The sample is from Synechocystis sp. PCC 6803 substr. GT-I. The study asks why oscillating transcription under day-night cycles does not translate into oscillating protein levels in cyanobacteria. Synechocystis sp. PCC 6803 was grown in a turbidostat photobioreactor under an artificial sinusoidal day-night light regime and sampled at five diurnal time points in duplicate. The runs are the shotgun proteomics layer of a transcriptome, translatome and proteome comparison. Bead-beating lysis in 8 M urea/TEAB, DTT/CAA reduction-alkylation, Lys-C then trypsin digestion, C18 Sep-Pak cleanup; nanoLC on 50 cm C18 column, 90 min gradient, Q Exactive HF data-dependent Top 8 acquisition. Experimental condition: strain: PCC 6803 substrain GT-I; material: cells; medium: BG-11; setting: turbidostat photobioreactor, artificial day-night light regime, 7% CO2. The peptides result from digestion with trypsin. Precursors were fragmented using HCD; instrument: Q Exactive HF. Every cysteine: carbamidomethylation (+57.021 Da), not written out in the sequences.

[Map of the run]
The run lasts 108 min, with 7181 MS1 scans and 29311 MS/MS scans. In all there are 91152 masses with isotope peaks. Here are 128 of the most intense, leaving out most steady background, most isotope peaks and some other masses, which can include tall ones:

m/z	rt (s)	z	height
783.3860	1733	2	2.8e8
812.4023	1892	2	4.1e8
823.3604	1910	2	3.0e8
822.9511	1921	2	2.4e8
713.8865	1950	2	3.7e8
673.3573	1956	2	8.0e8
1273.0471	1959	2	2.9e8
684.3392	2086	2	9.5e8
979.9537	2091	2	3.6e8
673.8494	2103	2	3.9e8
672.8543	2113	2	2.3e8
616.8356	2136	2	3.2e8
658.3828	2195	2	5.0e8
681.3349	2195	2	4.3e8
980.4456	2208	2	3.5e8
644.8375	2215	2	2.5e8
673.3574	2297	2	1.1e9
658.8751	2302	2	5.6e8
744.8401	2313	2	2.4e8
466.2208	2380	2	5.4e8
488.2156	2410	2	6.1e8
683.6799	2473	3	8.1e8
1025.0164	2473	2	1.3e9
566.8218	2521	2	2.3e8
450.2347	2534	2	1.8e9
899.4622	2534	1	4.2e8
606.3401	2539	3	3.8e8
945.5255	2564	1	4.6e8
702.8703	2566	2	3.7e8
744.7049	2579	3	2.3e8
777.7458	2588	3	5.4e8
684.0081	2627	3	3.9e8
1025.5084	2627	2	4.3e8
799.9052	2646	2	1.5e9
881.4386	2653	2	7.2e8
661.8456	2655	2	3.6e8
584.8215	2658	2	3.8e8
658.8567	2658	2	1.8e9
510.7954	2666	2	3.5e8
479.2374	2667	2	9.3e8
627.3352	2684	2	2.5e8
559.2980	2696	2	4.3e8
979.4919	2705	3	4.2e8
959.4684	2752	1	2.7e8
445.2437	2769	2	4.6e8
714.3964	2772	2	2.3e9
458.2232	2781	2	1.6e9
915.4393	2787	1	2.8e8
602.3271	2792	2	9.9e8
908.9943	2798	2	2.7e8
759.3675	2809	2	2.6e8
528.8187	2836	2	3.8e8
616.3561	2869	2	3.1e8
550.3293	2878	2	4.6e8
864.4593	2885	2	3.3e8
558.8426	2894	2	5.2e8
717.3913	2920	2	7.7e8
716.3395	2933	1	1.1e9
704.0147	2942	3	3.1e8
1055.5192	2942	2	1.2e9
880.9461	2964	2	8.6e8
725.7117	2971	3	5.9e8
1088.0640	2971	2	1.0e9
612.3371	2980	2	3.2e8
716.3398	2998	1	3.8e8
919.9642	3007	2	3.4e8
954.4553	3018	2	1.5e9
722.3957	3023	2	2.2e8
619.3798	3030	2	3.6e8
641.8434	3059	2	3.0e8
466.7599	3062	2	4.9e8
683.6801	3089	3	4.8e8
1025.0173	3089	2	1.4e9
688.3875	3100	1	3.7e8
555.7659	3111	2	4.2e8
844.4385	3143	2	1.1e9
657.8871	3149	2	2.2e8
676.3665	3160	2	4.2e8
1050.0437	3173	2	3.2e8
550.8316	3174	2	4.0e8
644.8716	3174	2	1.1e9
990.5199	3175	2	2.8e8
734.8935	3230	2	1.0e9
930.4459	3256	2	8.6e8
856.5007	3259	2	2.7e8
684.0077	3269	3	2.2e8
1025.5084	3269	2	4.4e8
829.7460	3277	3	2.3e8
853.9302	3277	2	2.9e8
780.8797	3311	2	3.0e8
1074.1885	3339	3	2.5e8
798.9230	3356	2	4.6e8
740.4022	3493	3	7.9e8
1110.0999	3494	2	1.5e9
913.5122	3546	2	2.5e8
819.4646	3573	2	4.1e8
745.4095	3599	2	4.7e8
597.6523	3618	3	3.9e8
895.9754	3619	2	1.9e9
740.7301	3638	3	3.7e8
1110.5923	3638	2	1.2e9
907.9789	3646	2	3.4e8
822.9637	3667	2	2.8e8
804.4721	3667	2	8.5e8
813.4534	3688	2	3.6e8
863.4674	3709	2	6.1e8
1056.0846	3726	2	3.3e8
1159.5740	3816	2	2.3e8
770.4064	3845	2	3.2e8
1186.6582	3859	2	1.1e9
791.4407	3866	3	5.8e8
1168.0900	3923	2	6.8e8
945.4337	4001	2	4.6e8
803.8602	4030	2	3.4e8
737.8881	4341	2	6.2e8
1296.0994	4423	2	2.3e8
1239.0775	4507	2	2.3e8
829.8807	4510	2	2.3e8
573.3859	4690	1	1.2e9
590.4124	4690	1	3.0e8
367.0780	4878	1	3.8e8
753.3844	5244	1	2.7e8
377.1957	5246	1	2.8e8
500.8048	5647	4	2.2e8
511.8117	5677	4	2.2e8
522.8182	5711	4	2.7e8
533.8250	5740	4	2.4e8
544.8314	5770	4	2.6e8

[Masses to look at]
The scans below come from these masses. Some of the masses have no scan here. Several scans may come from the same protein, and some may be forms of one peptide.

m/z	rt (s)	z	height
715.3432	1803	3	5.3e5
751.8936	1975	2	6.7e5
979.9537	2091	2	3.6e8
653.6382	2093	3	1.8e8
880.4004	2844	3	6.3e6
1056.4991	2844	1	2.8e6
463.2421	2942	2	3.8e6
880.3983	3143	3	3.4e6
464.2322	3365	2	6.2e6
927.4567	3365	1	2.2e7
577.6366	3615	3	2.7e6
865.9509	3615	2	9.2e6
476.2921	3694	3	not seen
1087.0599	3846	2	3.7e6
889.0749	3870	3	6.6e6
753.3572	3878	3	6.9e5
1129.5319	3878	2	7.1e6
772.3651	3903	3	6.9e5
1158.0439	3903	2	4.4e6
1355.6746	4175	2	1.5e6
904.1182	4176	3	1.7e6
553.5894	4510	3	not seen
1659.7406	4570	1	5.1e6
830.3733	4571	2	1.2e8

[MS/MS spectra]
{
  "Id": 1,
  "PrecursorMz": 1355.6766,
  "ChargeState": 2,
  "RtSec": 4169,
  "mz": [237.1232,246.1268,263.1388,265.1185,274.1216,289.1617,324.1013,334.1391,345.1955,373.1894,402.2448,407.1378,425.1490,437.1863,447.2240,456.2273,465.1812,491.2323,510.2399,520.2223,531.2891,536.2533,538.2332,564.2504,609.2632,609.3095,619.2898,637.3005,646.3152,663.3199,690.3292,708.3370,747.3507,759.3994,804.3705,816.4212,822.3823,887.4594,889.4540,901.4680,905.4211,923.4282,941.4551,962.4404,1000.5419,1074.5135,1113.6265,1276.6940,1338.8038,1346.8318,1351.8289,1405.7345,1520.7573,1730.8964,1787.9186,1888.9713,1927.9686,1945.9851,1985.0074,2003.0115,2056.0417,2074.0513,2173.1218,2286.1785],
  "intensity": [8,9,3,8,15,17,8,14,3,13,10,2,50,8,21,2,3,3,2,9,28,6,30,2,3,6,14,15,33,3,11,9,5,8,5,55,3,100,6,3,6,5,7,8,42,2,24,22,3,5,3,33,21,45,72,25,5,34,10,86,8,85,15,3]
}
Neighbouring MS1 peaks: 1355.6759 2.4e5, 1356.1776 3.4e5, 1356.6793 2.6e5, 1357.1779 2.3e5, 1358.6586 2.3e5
Ions assigned:
237.1232,a2
246.1268,CL-CO internal
265.1185,b2
274.1216,CL internal
289.1617,y2
324.1013,YC internal
373.1894,CLV internal
402.2448,y3
407.1378,b3-H2O
425.1490,b3
437.1863,YCL internal
510.2399,a4
520.2223,b4-H2O
531.2891,y4
536.2533,YCLV internal
538.2332,b4
609.3095,a5
619.2898,b5-H2O
637.3005,b5
646.3152,y5
690.3292,b6-H2O
708.3370,b6
747.3507,b7-H2O
759.3994,y6
804.3705,b8-H2O
816.4212,y7
822.3823,b8
887.4594,y8
905.4211,b9-H2O
923.4282,b9
962.4404,b10-H2O
1000.5419,y9
1113.6265,y10
1276.6940,y11
1405.7345,y12
1520.7573,y13
1730.8964,y15
1787.9186,y16
1888.9713,y17
1927.9686,y18-H2O
1945.9851,y18
1985.0074,y19-H2O
2003.0115,y19
2056.0417,y20-H2O
2074.0513,y20
2173.1218,y21
2286.1785,y22
First choice: TYCLVAGGTGPLDEYLIAGIDEINR
Estimated confidence: secure
Source protein: C-phycocyanin alpha subunit (cpcA, Q54715)

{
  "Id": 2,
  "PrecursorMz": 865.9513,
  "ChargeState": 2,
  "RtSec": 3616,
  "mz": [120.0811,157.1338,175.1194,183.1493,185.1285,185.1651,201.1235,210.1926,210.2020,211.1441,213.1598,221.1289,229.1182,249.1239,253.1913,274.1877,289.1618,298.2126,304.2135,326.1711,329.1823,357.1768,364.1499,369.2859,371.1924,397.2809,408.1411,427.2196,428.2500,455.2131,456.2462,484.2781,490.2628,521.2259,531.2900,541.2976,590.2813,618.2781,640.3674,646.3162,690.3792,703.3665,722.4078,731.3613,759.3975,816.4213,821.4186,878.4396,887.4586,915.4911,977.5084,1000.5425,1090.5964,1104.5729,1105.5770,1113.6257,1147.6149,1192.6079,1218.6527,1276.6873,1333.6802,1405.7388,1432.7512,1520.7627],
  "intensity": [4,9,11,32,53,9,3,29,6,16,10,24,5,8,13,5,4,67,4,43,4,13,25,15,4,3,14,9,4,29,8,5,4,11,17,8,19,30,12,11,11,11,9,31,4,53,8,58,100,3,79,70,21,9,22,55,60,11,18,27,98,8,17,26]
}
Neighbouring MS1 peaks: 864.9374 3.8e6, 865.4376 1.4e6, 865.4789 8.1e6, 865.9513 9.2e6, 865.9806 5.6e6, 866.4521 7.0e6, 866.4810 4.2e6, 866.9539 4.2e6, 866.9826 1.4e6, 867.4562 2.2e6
Compared with scan 1, the neutral mass is about 979.45 Da lighter. The peaks in common include that scan's y6, y7, y8, y9, y10, y11, y12 and y13.
Ions assigned:
157.1338,IA-CO internal
175.1194,y1
183.1493,a2
185.1285,IA internal
201.1235,LD-CO internal
211.1441,b2
229.1182,LD internal
289.1618,y2
298.2126,LIA internal
326.1711,b3
357.1768,EIN internal
408.1411,DEY internal
427.2196,a4
455.2131,b4
521.2259,LDEY internal
531.2900,y4
590.2813,a5
618.2781,b5
646.3162,y5
703.3665,y12²⁺
731.3613,b6
759.3975,y6
816.4213,y7
887.4586,y8
915.4911,b8
1000.5425,y9
1113.6257,y10
1276.6873,y11
1405.7388,y12
1520.7627,y13
First choice: PLDEYLIAGIDEINR
Estimated confidence: secure
Source protein: C-phycocyanin alpha subunit (cpcA, Q54715)

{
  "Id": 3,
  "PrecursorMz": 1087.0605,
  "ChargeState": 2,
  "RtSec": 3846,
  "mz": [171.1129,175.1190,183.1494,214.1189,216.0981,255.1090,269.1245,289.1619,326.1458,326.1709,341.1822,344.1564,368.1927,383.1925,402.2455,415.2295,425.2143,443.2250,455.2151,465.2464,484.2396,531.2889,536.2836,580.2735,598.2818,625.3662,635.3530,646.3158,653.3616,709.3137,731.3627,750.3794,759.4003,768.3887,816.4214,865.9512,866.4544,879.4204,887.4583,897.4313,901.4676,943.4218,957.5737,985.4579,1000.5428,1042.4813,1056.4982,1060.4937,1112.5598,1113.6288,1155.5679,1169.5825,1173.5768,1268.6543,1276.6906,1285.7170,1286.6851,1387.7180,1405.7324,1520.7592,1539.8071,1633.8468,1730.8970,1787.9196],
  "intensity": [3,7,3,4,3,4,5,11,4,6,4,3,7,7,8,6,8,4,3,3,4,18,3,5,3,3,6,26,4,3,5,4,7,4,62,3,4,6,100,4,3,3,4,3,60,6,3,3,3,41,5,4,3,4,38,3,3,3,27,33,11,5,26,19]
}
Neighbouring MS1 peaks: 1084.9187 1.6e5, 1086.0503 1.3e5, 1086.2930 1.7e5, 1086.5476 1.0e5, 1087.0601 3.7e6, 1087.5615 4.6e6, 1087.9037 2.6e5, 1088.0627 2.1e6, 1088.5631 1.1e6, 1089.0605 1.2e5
Against scan 2, the neutral mass is about 442.22 Da heavier. Recurring here: scan 2's y6, y7, y8, y9, y10, y11, y12 and y13. Shifted by that mass: that scan's b2 to 653.3616 (b8 here), b3 to 768.3887 (b9 here), b4 to 897.4313 (b10 here), b5 to 1060.4937 (b11 here), b6 to 1173.5768 (b12 here).
Ions assigned:
171.1129,b2
175.1190,y1
216.0981,GGT internal
289.1619,y2
326.1709,PLD internal
368.1927,b5-H2O
383.1925,GPLD internal
402.2455,y3
415.2295,a6
425.2143,b6-H2O
443.2250,b6
455.2151,PLDE internal
531.2889,y4
625.3662,a8
635.3530,b8-H2O
646.3158,y5
653.3616,b8
731.3627,PLDEYL internal
750.3794,b9-H2O
759.4003,y6
768.3887,b9
816.4214,y7
865.9512,y15²⁺
866.4544,y15²⁺ 13C
879.4204,b10-H2O
887.4583,y8
897.4313,b10
1000.5428,y9
1042.4813,b11-H2O
1060.4937,b11
1113.6288,y10
1155.5679,b12-H2O
1173.5768,b12
1268.6543,b13-H2O
1276.6906,y11
1387.7180,y12-H2O
1405.7324,y12
1520.7592,y13
1633.8468,y14
1730.8970,y15
1787.9196,y16
First choice: VAGGTGPLDEYLIAGIDEINR
Estimated confidence: secure
Source protein: C-phycocyanin alpha subunit (cpcA, Q54715)

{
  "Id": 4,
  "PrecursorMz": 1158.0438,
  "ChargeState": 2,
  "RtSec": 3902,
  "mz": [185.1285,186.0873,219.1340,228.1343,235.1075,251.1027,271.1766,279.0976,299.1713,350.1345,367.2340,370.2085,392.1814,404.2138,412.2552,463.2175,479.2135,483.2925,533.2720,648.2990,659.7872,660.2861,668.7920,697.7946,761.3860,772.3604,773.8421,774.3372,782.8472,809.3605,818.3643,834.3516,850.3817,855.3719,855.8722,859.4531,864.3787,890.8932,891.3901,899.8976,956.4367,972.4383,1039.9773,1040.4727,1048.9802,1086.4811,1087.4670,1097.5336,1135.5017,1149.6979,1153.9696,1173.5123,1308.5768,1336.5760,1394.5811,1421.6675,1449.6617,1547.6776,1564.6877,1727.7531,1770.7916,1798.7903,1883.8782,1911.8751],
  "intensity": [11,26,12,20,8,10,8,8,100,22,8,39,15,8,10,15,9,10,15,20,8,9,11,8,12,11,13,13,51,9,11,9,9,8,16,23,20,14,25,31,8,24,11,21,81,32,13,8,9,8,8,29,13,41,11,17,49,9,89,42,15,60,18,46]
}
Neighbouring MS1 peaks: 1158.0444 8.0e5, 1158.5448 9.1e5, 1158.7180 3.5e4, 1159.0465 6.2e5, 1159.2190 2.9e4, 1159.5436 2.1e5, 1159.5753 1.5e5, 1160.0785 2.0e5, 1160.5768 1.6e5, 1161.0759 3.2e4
Ions assigned:
185.1285,AI internal
186.0873,AN internal
219.1340,y2
228.1343,IN internal
235.1075,YA internal
251.1027,SY internal
279.0976,DY internal
299.1713,AIN internal
350.1345,DYA internal
370.2085,AINA internal
392.1814,YLD internal
404.2138,y4
412.2552,INAL internal
463.2175,LDYA internal
479.2135,SYLD internal
659.7872,b13-H2O²⁺
660.2861,b13-H2O²⁺ 13C
668.7920,b13²⁺
772.3604,b8
773.8421,b15-H2O²⁺
774.3372,b15-NH3²⁺
782.8472,b15²⁺
855.3719,b16-H2O²⁺
855.8722,b16-NH3²⁺
864.3787,b16²⁺
890.8932,b17-H2O²⁺
891.3901,b17-NH3²⁺
899.8976,b17²⁺
956.4367,b18²⁺
972.4383,b10
1039.9773,b20-H2O²⁺
1040.4727,b20-NH3²⁺
1048.9802,b20²⁺
1086.4811,b11
1173.5123,b12
1308.5768,a13
1336.5760,b13
1421.6675,a14
1449.6617,b14
1564.6877,b15
1727.7531,b16
1770.7916,a17
1798.7903,b17
1883.8782,a18
1911.8751,b18
First choice: GLSGDARDEANSYLDYAINALS
Estimated confidence: secure
Source protein: C-phycocyanin alpha subunit (cpcA, Q54715)

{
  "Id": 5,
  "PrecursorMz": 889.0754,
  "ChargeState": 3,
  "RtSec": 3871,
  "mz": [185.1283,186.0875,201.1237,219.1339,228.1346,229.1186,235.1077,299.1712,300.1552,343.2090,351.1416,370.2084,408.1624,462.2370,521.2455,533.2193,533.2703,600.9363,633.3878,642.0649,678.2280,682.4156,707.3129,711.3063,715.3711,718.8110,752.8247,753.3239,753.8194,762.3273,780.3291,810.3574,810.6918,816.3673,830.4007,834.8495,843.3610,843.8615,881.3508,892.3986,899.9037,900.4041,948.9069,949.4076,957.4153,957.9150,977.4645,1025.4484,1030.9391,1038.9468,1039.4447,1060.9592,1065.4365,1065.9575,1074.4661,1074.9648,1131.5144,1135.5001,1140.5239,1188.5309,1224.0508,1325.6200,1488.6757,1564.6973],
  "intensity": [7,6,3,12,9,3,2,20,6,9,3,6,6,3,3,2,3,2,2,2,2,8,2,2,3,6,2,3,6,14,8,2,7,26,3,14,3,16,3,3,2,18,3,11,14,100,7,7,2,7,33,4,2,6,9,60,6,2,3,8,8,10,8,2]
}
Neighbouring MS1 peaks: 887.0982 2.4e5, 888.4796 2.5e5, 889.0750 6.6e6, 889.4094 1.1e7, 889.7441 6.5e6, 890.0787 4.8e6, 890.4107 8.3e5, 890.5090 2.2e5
Ions assigned:
185.1283,AI internal
186.0875,a2
201.1237,y2-H2O
219.1339,y2
228.1346,IN internal
229.1186,LD internal
235.1077,YA internal
299.1712,AIN internal
351.1416,b3
370.2084,AINA internal
408.1624,b4
462.2370,YAIN internal
521.2455,b5
718.8110,b14²⁺
753.3239,b15-H2O²⁺
753.8194,b15-NH3²⁺
762.3273,b15²⁺
780.3291,b8
834.8495,b16-H2O²⁺
843.8615,b16²⁺
900.4041,b17²⁺
948.9069,b18-H2O²⁺
949.4076,b18-NH3²⁺
957.9150,b18²⁺
1030.9391,b19-NH3²⁺
1039.4447,b19²⁺
1065.9575,b20-H2O²⁺
1074.9648,b20²⁺
1131.5144,b21²⁺
1188.5309,b22²⁺
1224.0508,b23²⁺
First choice: [+27.9949]-ANHGLSGDARDEANSYLDYAINALS
Estimated confidence: outside chance
Source protein: C-phycocyanin alpha subunit (cpcA, Q54715), if the peptide is right

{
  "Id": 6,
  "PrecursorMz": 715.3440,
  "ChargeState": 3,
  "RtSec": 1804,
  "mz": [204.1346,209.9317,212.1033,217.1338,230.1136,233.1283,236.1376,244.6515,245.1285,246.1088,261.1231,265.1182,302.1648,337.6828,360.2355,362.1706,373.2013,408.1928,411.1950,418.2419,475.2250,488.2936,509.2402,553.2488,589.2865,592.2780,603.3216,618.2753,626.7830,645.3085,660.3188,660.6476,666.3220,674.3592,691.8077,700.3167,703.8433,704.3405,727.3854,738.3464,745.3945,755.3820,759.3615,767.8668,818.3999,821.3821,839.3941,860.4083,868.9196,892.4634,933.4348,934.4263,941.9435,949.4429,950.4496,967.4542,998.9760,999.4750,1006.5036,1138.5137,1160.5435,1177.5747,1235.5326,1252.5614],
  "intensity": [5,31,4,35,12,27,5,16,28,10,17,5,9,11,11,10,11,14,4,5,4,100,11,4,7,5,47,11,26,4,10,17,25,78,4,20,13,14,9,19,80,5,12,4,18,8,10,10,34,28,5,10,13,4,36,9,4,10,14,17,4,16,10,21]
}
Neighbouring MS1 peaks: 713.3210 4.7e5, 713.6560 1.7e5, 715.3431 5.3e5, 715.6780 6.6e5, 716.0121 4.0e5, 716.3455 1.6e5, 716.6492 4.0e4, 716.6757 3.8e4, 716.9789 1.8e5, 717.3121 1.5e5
Ions assigned:
204.1346,y2
212.1033,TQ-H2O internal
217.1338,a2
230.1136,TQ internal
233.1283,PY-CO internal
236.1376,y4-NH3²⁺
244.6515,y4²⁺
245.1285,b2
261.1231,PY internal
265.1182,YT internal
302.1648,y5²⁺
337.6828,y6²⁺
360.2355,y3
362.1706,PYT internal
373.2013,y7²⁺
408.1928,b3
488.2936,y4
509.2402,b4
589.2865,y11²⁺
592.2780,b5-H2O
603.3216,y5
666.3220,y18³⁺
674.3592,y6
703.8433,y13²⁺
704.3405,y13²⁺ 13C
727.3854,y7-H2O
738.3464,b6
745.3945,y7
759.3615,y14-NH3²⁺
767.8668,y14²⁺
818.3999,y15²⁺
821.3821,b7-H2O
839.3941,b7
860.4083,y16-NH3²⁺
868.9196,y16²⁺
892.4634,y8
941.9435,y17-NH3²⁺
949.4429,b8-H2O
950.4496,y17²⁺
967.4542,b8
998.9760,y18²⁺
999.4750,y18²⁺ 13C
1006.5036,y9
1138.5137,b10
1160.5435,y11-NH3
1177.5747,y11
1235.5326,b11-NH3
1252.5614,b11
First choice: FPYTTQTQGNNFAADQRGK
Estimated confidence: secure
Source protein: C-phycocyanin alpha subunit (cpcA, Q54715)

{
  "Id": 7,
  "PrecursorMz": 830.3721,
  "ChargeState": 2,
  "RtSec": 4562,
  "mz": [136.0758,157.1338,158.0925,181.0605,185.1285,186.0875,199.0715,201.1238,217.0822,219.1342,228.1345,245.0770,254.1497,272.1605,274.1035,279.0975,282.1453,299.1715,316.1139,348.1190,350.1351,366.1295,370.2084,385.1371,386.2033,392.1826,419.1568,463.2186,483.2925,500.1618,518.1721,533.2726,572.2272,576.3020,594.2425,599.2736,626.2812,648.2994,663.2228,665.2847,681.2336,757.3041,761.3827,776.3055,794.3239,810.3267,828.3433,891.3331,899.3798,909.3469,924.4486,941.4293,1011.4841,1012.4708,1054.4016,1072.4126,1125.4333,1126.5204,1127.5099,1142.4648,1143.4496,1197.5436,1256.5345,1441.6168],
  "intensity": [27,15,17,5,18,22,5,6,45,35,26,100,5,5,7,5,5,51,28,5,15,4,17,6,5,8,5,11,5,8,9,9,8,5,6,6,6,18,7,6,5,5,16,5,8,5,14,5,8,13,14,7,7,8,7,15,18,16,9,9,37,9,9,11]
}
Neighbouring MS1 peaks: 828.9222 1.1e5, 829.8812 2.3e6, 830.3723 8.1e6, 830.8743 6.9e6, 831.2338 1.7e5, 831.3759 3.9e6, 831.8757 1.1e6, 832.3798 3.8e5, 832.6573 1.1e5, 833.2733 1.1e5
Against scan 4, the neutral mass is about 655.34 Da lighter. The peaks in common include scan 4's y2. Moved by the same mass: scan 4's b12 to 518.1721 (b5 here), b13 to 681.2336 (b6 here), b14 to 794.3239 (b7 here), b15 to 909.3469 (b8 here), b16 to 1072.4126 (b9 here).
Ions assigned:
136.0758,imm(Y)
157.1338,AI-CO internal
158.0925,NA-CO internal
185.1285,AI internal
186.0875,NA internal
201.1238,y2-H2O
217.0822,a2
219.1342,y2
228.1345,IN internal
245.0770,b2
272.1605,y3-H2O
274.1035,AN[+0.9840]S internal
279.0975,DY internal
299.1715,AIN internal
316.1139,b3
348.1190,N[+0.9840]SY-H2O internal
350.1351,DYA internal
366.1295,N[+0.9840]SY internal
370.2084,AINA internal
386.2033,y4-H2O
392.1826,YLD internal
463.2186,LDYA internal
500.1618,b5-H2O
518.1721,b5
663.2228,b6-H2O
681.2336,b6
776.3055,b7-H2O
794.3239,b7
891.3331,b8-H2O
909.3469,b8
1054.4016,b9-H2O
1072.4126,b9
1125.4333,b10-H2O
1143.4496,b10
1256.5345,b11
1441.6168,b13
First choice: DEAN[+0.9840]SYLDYAINALS
Estimated confidence: secure
Source protein: C-phycocyanin alpha subunit (cpcA, Q54715)

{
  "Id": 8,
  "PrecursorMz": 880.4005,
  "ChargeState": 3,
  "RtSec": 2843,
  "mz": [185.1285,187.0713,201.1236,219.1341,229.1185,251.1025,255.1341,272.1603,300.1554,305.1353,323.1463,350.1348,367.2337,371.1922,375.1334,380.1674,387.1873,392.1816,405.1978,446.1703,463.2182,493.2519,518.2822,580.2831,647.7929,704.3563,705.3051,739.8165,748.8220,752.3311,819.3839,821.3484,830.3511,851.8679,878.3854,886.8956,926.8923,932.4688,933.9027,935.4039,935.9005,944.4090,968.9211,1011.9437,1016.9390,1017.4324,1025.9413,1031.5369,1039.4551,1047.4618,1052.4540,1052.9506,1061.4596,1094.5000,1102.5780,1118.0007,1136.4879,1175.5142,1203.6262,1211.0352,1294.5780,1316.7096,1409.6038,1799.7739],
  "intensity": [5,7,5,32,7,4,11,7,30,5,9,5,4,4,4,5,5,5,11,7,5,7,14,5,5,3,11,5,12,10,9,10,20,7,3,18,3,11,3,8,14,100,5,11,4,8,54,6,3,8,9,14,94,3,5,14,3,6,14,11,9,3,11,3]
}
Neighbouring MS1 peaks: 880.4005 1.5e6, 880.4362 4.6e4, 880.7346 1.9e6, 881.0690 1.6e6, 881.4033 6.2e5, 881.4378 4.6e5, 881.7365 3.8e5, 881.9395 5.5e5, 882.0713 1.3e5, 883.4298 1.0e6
Ions assigned:
185.1285,AI internal
187.0713,DA internal
201.1236,y2-H2O
219.1341,y2
229.1185,LD internal
251.1025,SY internal
272.1603,y3-H2O
300.1554,AIN[+0.9840] internal
305.1353,b3-H2O
323.1463,b3
350.1348,DYA internal
371.1922,AIN[+0.9840]A internal
380.1674,b4
387.1873,y4-H2O
392.1816,YLD internal
405.1978,y4
463.2182,LDYA internal
493.2519,b5
518.2822,y5
580.2831,b6
647.7929,b13²⁺
705.3051,b14²⁺
739.8165,b15-H2O²⁺
748.8220,b15²⁺
752.3311,b8
821.3484,b16-H2O²⁺
830.3511,b16²⁺
878.3854,b17-NH3²⁺
886.8956,b17²⁺
935.4039,b18-H2O²⁺
935.9005,b18-NH3²⁺
944.4090,b18²⁺
1016.9390,b19-H2O²⁺
1017.4324,b19-NH3²⁺
1025.9413,b19²⁺
1052.4540,b20-H2O²⁺
1052.9506,b20-NH3²⁺
1061.4596,b20²⁺
1094.5000,b11
1118.0007,b21²⁺
1175.5142,b22²⁺
1211.0352,b23²⁺
1294.5780,b13
1409.6038,b14
First choice: ANHGLSGDARDEAN[+0.9840]SYLDYAIN[+0.9840]ALS
Estimated confidence: secure
Source protein: C-phycocyanin alpha subunit (cpcA, Q54715)

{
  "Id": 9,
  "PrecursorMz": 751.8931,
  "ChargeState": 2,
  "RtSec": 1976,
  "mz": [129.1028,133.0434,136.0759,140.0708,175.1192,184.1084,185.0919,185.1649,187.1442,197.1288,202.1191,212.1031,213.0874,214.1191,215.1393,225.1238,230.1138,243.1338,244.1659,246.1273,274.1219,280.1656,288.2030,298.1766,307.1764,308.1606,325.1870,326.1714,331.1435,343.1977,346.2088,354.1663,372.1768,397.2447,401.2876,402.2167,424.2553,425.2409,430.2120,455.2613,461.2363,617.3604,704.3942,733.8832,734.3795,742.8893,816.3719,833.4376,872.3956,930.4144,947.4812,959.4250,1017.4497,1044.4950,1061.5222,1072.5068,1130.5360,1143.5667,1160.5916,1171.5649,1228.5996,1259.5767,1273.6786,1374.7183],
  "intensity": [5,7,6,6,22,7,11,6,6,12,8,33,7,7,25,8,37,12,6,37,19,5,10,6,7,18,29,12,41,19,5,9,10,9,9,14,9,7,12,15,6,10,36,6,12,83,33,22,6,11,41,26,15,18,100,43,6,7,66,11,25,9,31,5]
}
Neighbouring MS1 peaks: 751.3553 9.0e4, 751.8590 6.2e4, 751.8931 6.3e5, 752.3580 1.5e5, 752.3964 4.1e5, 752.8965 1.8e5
Ions assigned:
175.1192,y1
187.1442,TI-CO internal
197.1288,TI-H2O internal
202.1191,a2
212.1031,b2-H2O
213.0874,b2-NH3
214.1191,VN internal
215.1393,TI internal
225.1238,EI-H2O internal
230.1138,b2
243.1338,EI internal
288.2030,y2
325.1870,b3-H2O
326.1714,b3-NH3
343.1977,b3
401.2876,y3
424.2553,b4-H2O
425.2409,b4-NH3
617.3604,y5
704.3942,y6
742.8893,precursor-H2O²⁺
833.4376,y7
947.4812,y8
1044.4950,y9-NH3
1061.5222,y9
1143.5667,y10-NH3
1160.5916,y10
1273.6786,y11
1374.7183,y12
First choice: QTIVNNESSEIIR
Estimated confidence: secure
Source protein: Slr0605 protein (slr0605, P74752)

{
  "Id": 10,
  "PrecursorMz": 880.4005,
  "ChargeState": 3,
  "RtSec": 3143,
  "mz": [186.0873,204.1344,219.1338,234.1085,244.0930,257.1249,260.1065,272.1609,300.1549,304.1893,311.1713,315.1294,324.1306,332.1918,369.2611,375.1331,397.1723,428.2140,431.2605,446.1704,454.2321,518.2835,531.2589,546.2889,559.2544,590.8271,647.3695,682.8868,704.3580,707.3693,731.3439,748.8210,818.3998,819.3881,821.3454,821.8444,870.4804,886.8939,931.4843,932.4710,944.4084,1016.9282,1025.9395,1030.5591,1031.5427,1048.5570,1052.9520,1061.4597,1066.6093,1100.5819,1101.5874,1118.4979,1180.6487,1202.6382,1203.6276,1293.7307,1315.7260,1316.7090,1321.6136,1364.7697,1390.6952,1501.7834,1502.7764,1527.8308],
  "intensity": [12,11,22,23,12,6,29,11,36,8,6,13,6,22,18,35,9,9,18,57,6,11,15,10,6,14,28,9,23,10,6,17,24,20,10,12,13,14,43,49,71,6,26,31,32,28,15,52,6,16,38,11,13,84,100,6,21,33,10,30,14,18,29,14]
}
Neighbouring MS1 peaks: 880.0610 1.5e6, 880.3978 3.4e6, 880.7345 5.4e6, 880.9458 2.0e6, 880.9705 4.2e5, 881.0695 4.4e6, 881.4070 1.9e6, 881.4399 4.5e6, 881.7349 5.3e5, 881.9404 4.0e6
The same precursor as scan 8, but 5 min later. A modification may sit on another residue here, which would move the fragments between the two sites. The peaks in common include that scan's b15²⁺, b17²⁺, b18²⁺, b19²⁺, b20²⁺, y2 and y5.
Ions assigned:
219.1338,y2
272.1609,y3-H2O
324.1306,b3
518.2835,y5
748.8210,b15²⁺
821.3454,b16-H2O²⁺
821.8444,b16-NH3²⁺
886.8939,b17²⁺
944.4084,b18²⁺
1016.9282,b19-H2O²⁺
1025.9395,b19²⁺
1052.9520,b20-NH3²⁺
1061.4597,b20²⁺
First choice: AN[+0.9840]HGLSGDARDEANSYLDYAIN[+0.9840]ALS
Estimated confidence: favoured
Alternatives: ANHGLSGDARDEAN[+0.9840]SYLDYAIN[+0.9840]ALS - outside chance
The doubt is over which residue is modified.
Source protein: C-phycocyanin alpha subunit (cpcA, Q54715), if the peptide is right

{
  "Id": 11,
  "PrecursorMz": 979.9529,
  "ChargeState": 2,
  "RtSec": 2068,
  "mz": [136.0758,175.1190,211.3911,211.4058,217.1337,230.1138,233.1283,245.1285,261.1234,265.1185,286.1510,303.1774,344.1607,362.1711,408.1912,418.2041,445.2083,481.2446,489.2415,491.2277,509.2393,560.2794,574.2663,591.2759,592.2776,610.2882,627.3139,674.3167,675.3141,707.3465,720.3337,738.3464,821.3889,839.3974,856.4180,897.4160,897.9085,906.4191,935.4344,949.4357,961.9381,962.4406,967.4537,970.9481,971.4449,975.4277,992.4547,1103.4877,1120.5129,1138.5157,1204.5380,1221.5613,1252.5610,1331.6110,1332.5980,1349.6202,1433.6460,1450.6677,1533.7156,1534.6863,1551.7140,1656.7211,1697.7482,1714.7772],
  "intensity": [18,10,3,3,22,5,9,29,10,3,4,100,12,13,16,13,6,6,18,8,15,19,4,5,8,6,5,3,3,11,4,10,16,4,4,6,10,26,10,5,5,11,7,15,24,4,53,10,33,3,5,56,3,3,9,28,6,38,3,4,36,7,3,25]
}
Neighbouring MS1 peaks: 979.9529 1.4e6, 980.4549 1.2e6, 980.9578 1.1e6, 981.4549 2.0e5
Relative to scan 6, this peptide measures about 185.12 Da lighter. Shared peaks include that scan's b2, b3, b4, b6, b7, b8, b10 and b11. Shifted by that mass: scan 6's y3 to 175.1190 (y1 here), y4 to 303.1774 (y2 here), y5 to 418.2041 (y3 here), y6 to 489.2415 (y4 here), y7 to 560.2794 (y5 here).
Ions assigned:
136.0758,imm(Y)
175.1190,y1
217.1337,a2
230.1138,TQ internal
233.1283,PY-CO internal
245.1285,b2
261.1234,PY internal
265.1185,YT internal
286.1510,y2-NH3
303.1774,y2
344.1607,PYT-H2O internal
362.1711,PYT internal
408.1912,b3
418.2041,y3
481.2446,a4
489.2415,y4
491.2277,b4-H2O
509.2393,b4
560.2794,y5
591.2759,PYTTQ internal
592.2776,b5-H2O
610.2882,b5
675.3141,y12²⁺
707.3465,y6
720.3337,b6-H2O
738.3464,b6
821.3889,y7
839.3974,b7
897.4160,y16-H2O²⁺
897.9085,y16-NH3²⁺
906.4191,y16²⁺
935.4344,y8
949.4357,b8-H2O
967.4537,b8
970.9481,precursor-H2O²⁺
971.4449,precursor-NH3²⁺
975.4277,y9-NH3
992.4547,y9
1103.4877,y10-NH3
1120.5129,y10
1138.5157,b10
1204.5380,y11-NH3
1221.5613,y11
1252.5610,b11
1331.6110,y12-H2O
1332.5980,y12-NH3
1349.6202,y12
1433.6460,y13-NH3
1450.6677,y13
1533.7156,y14-H2O
1534.6863,y14-NH3
1551.7140,y14
1656.7211,b15
1697.7482,y15-NH3
1714.7772,y15
First choice: FPYTTQTQGNNFAADQR
Estimated confidence: secure
Source protein: C-phycocyanin alpha subunit (cpcA, Q54715)

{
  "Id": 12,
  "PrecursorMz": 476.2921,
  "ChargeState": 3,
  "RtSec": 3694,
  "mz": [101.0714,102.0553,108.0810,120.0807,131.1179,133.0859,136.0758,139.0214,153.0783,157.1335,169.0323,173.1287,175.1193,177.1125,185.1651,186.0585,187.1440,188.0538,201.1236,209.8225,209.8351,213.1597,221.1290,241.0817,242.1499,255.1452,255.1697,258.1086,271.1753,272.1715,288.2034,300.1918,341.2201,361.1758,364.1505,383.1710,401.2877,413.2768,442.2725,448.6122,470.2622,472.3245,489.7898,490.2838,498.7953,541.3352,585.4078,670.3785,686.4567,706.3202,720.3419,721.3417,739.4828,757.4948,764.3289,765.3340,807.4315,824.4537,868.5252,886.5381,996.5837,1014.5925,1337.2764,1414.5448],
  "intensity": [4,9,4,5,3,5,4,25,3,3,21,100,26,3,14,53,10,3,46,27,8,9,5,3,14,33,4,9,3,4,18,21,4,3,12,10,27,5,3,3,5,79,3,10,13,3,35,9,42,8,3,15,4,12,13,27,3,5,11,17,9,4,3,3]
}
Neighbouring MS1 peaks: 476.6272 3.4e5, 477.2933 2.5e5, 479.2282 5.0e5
Ions assigned:
101.0714,imm(Q)
102.0553,imm(E)
173.1287,a2
175.1193,y1
185.1651,LV-CO internal
201.1236,b2
213.1597,LV internal
242.1499,LQ internal
258.1086,QE internal
271.1753,y2-NH3
288.2034,y2
300.1918,b3
341.2201,VLQ internal
401.2877,y3
413.2768,b4
470.2622,VLQE internal
472.3245,y4
498.7953,y9-H2O²⁺
541.3352,b5
585.4078,y5
670.3785,b6
686.4567,y6
739.4828,y7-H2O
757.4948,y7
824.4537,b8-H2O
868.5252,y8-H2O
886.5381,y8
996.5837,y9-H2O
1014.5925,y9
First choice: SLVLQEATLALLR
Estimated confidence: secure
Source protein: Protein FLAP1 homolog A (flpA, P74433)

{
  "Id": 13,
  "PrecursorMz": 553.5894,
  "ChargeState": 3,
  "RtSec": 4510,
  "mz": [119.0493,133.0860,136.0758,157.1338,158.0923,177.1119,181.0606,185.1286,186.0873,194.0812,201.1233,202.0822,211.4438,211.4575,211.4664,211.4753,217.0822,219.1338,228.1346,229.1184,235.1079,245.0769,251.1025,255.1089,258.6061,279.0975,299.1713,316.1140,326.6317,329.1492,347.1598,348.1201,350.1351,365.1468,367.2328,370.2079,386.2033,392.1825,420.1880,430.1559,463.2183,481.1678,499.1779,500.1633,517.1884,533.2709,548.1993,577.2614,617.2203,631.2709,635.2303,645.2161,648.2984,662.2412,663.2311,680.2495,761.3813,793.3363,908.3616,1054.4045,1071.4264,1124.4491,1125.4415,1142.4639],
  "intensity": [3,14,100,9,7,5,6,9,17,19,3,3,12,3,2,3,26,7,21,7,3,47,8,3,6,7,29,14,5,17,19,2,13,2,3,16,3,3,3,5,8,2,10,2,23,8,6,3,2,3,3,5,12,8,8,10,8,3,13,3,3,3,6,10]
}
Relative to scan 7, this peptide measures about 0.98 Da lighter. Shared peaks include scan 7's b2, b3 and y2. Shifted by that mass: scan 7's b5 to 517.1884, b6 to 680.2495, b7 to 793.3363, b8 to 908.3616, b9 to 1071.4264.
Ions assigned:
136.0758,imm(Y)
157.1338,AI-CO internal
158.0923,AN-CO internal
185.1286,AI internal
186.0873,AN internal
201.1233,y2-H2O
202.0822,NS internal
217.0822,a2
219.1338,y2
228.1346,IN internal
229.1184,LD internal
235.1079,YA internal
245.0769,b2
251.1025,SY internal
279.0975,DY internal
299.1713,AIN internal
316.1140,b3
350.1351,DYA internal
365.1468,NSY internal
370.2079,AINA internal
386.2033,y4-H2O
392.1825,YLD internal
430.1559,b4
463.2183,LDYA internal
499.1779,b5-H2O
500.1633,b5-NH3
517.1884,b5
662.2412,b6-H2O
663.2311,b6-NH3
680.2495,b6
793.3363,b7
908.3616,b8
1054.4045,b9-NH3
1071.4264,b9
1124.4491,b10-H2O
1125.4415,b10-NH3
1142.4639,b10
First choice: DEANSYLDYAINALS
Estimated confidence: secure
Source protein: C-phycocyanin alpha subunit (cpcA, Q54715)

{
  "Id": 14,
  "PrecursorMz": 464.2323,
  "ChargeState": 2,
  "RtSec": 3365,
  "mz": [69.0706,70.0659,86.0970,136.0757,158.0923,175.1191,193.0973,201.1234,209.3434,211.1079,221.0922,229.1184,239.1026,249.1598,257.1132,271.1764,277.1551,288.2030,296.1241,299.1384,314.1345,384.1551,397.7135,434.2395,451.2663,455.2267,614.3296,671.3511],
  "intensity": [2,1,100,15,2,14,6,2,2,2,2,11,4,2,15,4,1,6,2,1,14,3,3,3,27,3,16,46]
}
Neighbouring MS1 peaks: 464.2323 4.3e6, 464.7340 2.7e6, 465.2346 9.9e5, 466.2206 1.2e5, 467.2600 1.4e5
Ions assigned:
86.0970,imm(L/I)
136.0757,imm(Y)
158.0923,y1-NH3
175.1191,y1
193.0973,GY-CO internal
221.0922,GY internal
229.1184,a2
239.1026,b2-H2O
249.1598,YL-CO internal
257.1132,b2
271.1764,y2-NH3
277.1551,YL internal
288.2030,y2
296.1241,b3-H2O
314.1345,b3
384.1551,GYY internal
434.2395,y3-NH3
451.2663,y3
455.2267,precursor-H2O²⁺
614.3296,y4
671.3511,y5
First choice: [+27.9949]-DIGYYLR
Estimated confidence: probable
Source protein: C-phycocyanin alpha subunit (cpcA, Q54715)

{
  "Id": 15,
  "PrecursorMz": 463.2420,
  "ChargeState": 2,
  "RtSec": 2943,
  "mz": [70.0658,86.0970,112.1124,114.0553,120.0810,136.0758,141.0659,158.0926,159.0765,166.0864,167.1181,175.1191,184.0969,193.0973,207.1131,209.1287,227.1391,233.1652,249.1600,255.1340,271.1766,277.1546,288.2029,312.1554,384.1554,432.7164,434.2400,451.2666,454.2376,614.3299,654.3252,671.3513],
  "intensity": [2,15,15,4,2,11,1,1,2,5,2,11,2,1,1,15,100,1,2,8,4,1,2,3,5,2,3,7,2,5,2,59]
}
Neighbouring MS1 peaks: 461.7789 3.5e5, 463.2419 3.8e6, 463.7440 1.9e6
Relative to scan 14, this peptide measures about 1.98 Da lighter. The peaks in common include scan 14's y1, y2, y3, y4 and y5. Shifted by that mass: that scan's b2 to 255.1340, b3 to 312.1554.
Ions assigned:
86.0970,imm(L/I)
114.0553,a1
136.0758,imm(Y)
158.0926,y1-NH3
175.1191,y1
227.1391,a2
249.1600,YL-CO internal
255.1340,b2
271.1766,y2-NH3
277.1546,YL internal
288.2029,y2
312.1554,b3
384.1554,GYY internal
434.2400,y3-NH3
451.2666,y3
454.2376,precursor-H2O²⁺
614.3299,y4
654.3252,y5-NH3
671.3513,y5
First choice: [+26.0157]-DIGYYLR
Estimated confidence: probable
Source protein: C-phycocyanin alpha subunit (cpcA, Q54715)

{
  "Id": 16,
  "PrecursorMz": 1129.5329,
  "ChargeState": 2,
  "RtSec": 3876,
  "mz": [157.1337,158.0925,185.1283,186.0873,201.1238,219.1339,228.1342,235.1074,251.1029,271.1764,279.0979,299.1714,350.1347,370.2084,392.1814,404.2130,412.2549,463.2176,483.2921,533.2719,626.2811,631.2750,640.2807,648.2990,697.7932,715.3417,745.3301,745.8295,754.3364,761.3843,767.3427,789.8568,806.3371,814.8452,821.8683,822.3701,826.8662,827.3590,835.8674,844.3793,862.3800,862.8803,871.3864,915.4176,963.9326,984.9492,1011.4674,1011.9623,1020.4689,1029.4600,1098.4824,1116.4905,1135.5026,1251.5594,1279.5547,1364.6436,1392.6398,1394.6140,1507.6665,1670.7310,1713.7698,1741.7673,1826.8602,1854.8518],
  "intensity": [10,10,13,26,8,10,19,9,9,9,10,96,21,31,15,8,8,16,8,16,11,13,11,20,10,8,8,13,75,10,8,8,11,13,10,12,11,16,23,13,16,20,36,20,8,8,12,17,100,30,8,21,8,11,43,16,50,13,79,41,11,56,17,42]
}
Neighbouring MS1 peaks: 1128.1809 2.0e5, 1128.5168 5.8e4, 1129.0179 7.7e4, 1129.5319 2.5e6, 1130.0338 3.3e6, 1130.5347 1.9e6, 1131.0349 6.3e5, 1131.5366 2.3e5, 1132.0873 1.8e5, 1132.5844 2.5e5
Against scan 4, the neutral mass is about 57.02 Da lighter. Shared peaks include that scan's y2 and y4. Moved by the same mass: scan 4's b8 to 715.3417 (b7 here), b10 to 915.4176 (b9 here), b11 to 1029.4600 (b10 here), b12 to 1116.4905 (b11 here), b13 to 1279.5547 (b12 here).
Ions assigned:
157.1337,AI-CO internal
158.0925,AN-CO internal
185.1283,AI internal
186.0873,AN internal
201.1238,b2
219.1339,y2
228.1342,IN internal
235.1074,YA internal
251.1029,SY internal
279.0979,DY internal
299.1714,AIN internal
350.1347,DYA internal
370.2084,AINA internal
392.1814,YLD internal
404.2130,y4
412.2549,INAL internal
463.2176,LDYA internal
631.2750,b12-H2O²⁺
640.2807,b12²⁺
715.3417,b7
745.3301,b14-H2O²⁺
745.8295,b14-NH3²⁺
754.3364,b14²⁺
826.8662,b15-H2O²⁺
827.3590,b8-NH3
835.8674,b15²⁺
844.3793,b8
862.3800,b16-H2O²⁺
862.8803,b16-NH3²⁺
871.3864,b16²⁺
915.4176,b9
984.9492,b18²⁺
1011.9623,b19-NH3²⁺
1020.4689,b19²⁺
1029.4600,b10
1098.4824,b11-H2O
1116.4905,b11
1251.5594,a12
1279.5547,b12
1364.6436,a13
1392.6398,b13
1507.6665,b14
1670.7310,b15
1713.7698,a16
1741.7673,b16
1826.8602,a17
1854.8518,b17
First choice: LSGDARDEANSYLDYAINALS
Estimated confidence: secure
Source protein: C-phycocyanin alpha subunit (cpcA, Q54715)

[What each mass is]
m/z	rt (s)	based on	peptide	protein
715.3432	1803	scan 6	FPYTTQTQGNNFAADQRGK	cpcA
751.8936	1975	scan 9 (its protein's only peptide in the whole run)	QTIVNNESSEIIR	Slr0605 protein (P74752) (rests on one peptide)
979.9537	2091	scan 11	FPYTTQTQGNNFAADQR	cpcA
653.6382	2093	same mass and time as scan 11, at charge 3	FPYTTQTQGNNFAADQR	cpcA
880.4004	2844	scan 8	ANHGLSGDARDEAN[+0.9840]SYLDYAIN[+0.9840]ALS	cpcA
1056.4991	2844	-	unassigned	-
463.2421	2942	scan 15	[+26.0157]-DIGYYLR	cpcA
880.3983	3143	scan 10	AN[+0.9840]HGLSGDARDEANSYLDYAIN[+0.9840]ALS (uncertain)	cpcA, if the peptide is right
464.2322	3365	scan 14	[+27.9949]-DIGYYLR	cpcA
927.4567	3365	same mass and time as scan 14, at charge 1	[+27.9949]-DIGYYLR	cpcA
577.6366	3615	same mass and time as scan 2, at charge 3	PLDEYLIAGIDEINR	cpcA
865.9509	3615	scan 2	PLDEYLIAGIDEINR	cpcA
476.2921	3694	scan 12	SLVLQEATLALLR	flpA
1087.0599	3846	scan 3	VAGGTGPLDEYLIAGIDEINR	cpcA
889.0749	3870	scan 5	[+27.9949]-ANHGLSGDARDEANSYLDYAINALS (only a guess)	cpcA, if the peptide is right
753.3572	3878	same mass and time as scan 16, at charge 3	LSGDARDEANSYLDYAINALS	cpcA
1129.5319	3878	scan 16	LSGDARDEANSYLDYAINALS	cpcA
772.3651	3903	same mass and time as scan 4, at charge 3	GLSGDARDEANSYLDYAINALS	cpcA
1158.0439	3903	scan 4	GLSGDARDEANSYLDYAINALS	cpcA
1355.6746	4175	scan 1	TYCLVAGGTGPLDEYLIAGIDEINR	cpcA
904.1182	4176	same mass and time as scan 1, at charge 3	TYCLVAGGTGPLDEYLIAGIDEINR	cpcA
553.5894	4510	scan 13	DEANSYLDYAINALS	cpcA
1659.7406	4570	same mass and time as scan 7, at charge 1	DEAN[+0.9840]SYLDYAINALS	cpcA
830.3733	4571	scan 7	DEAN[+0.9840]SYLDYAINALS	cpcA

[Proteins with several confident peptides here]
- Scans 1, 2, 3, 4, 6, 7, 8, 11, 13, 14, 15 and 16: 10 peptides of C-phycocyanin alpha subunit (cpcA, Q54715). These scans cover residues 63-81, 87-93, 96-120 and 138-162 of its 162 residues. Scans 5 and 10 may belong here too.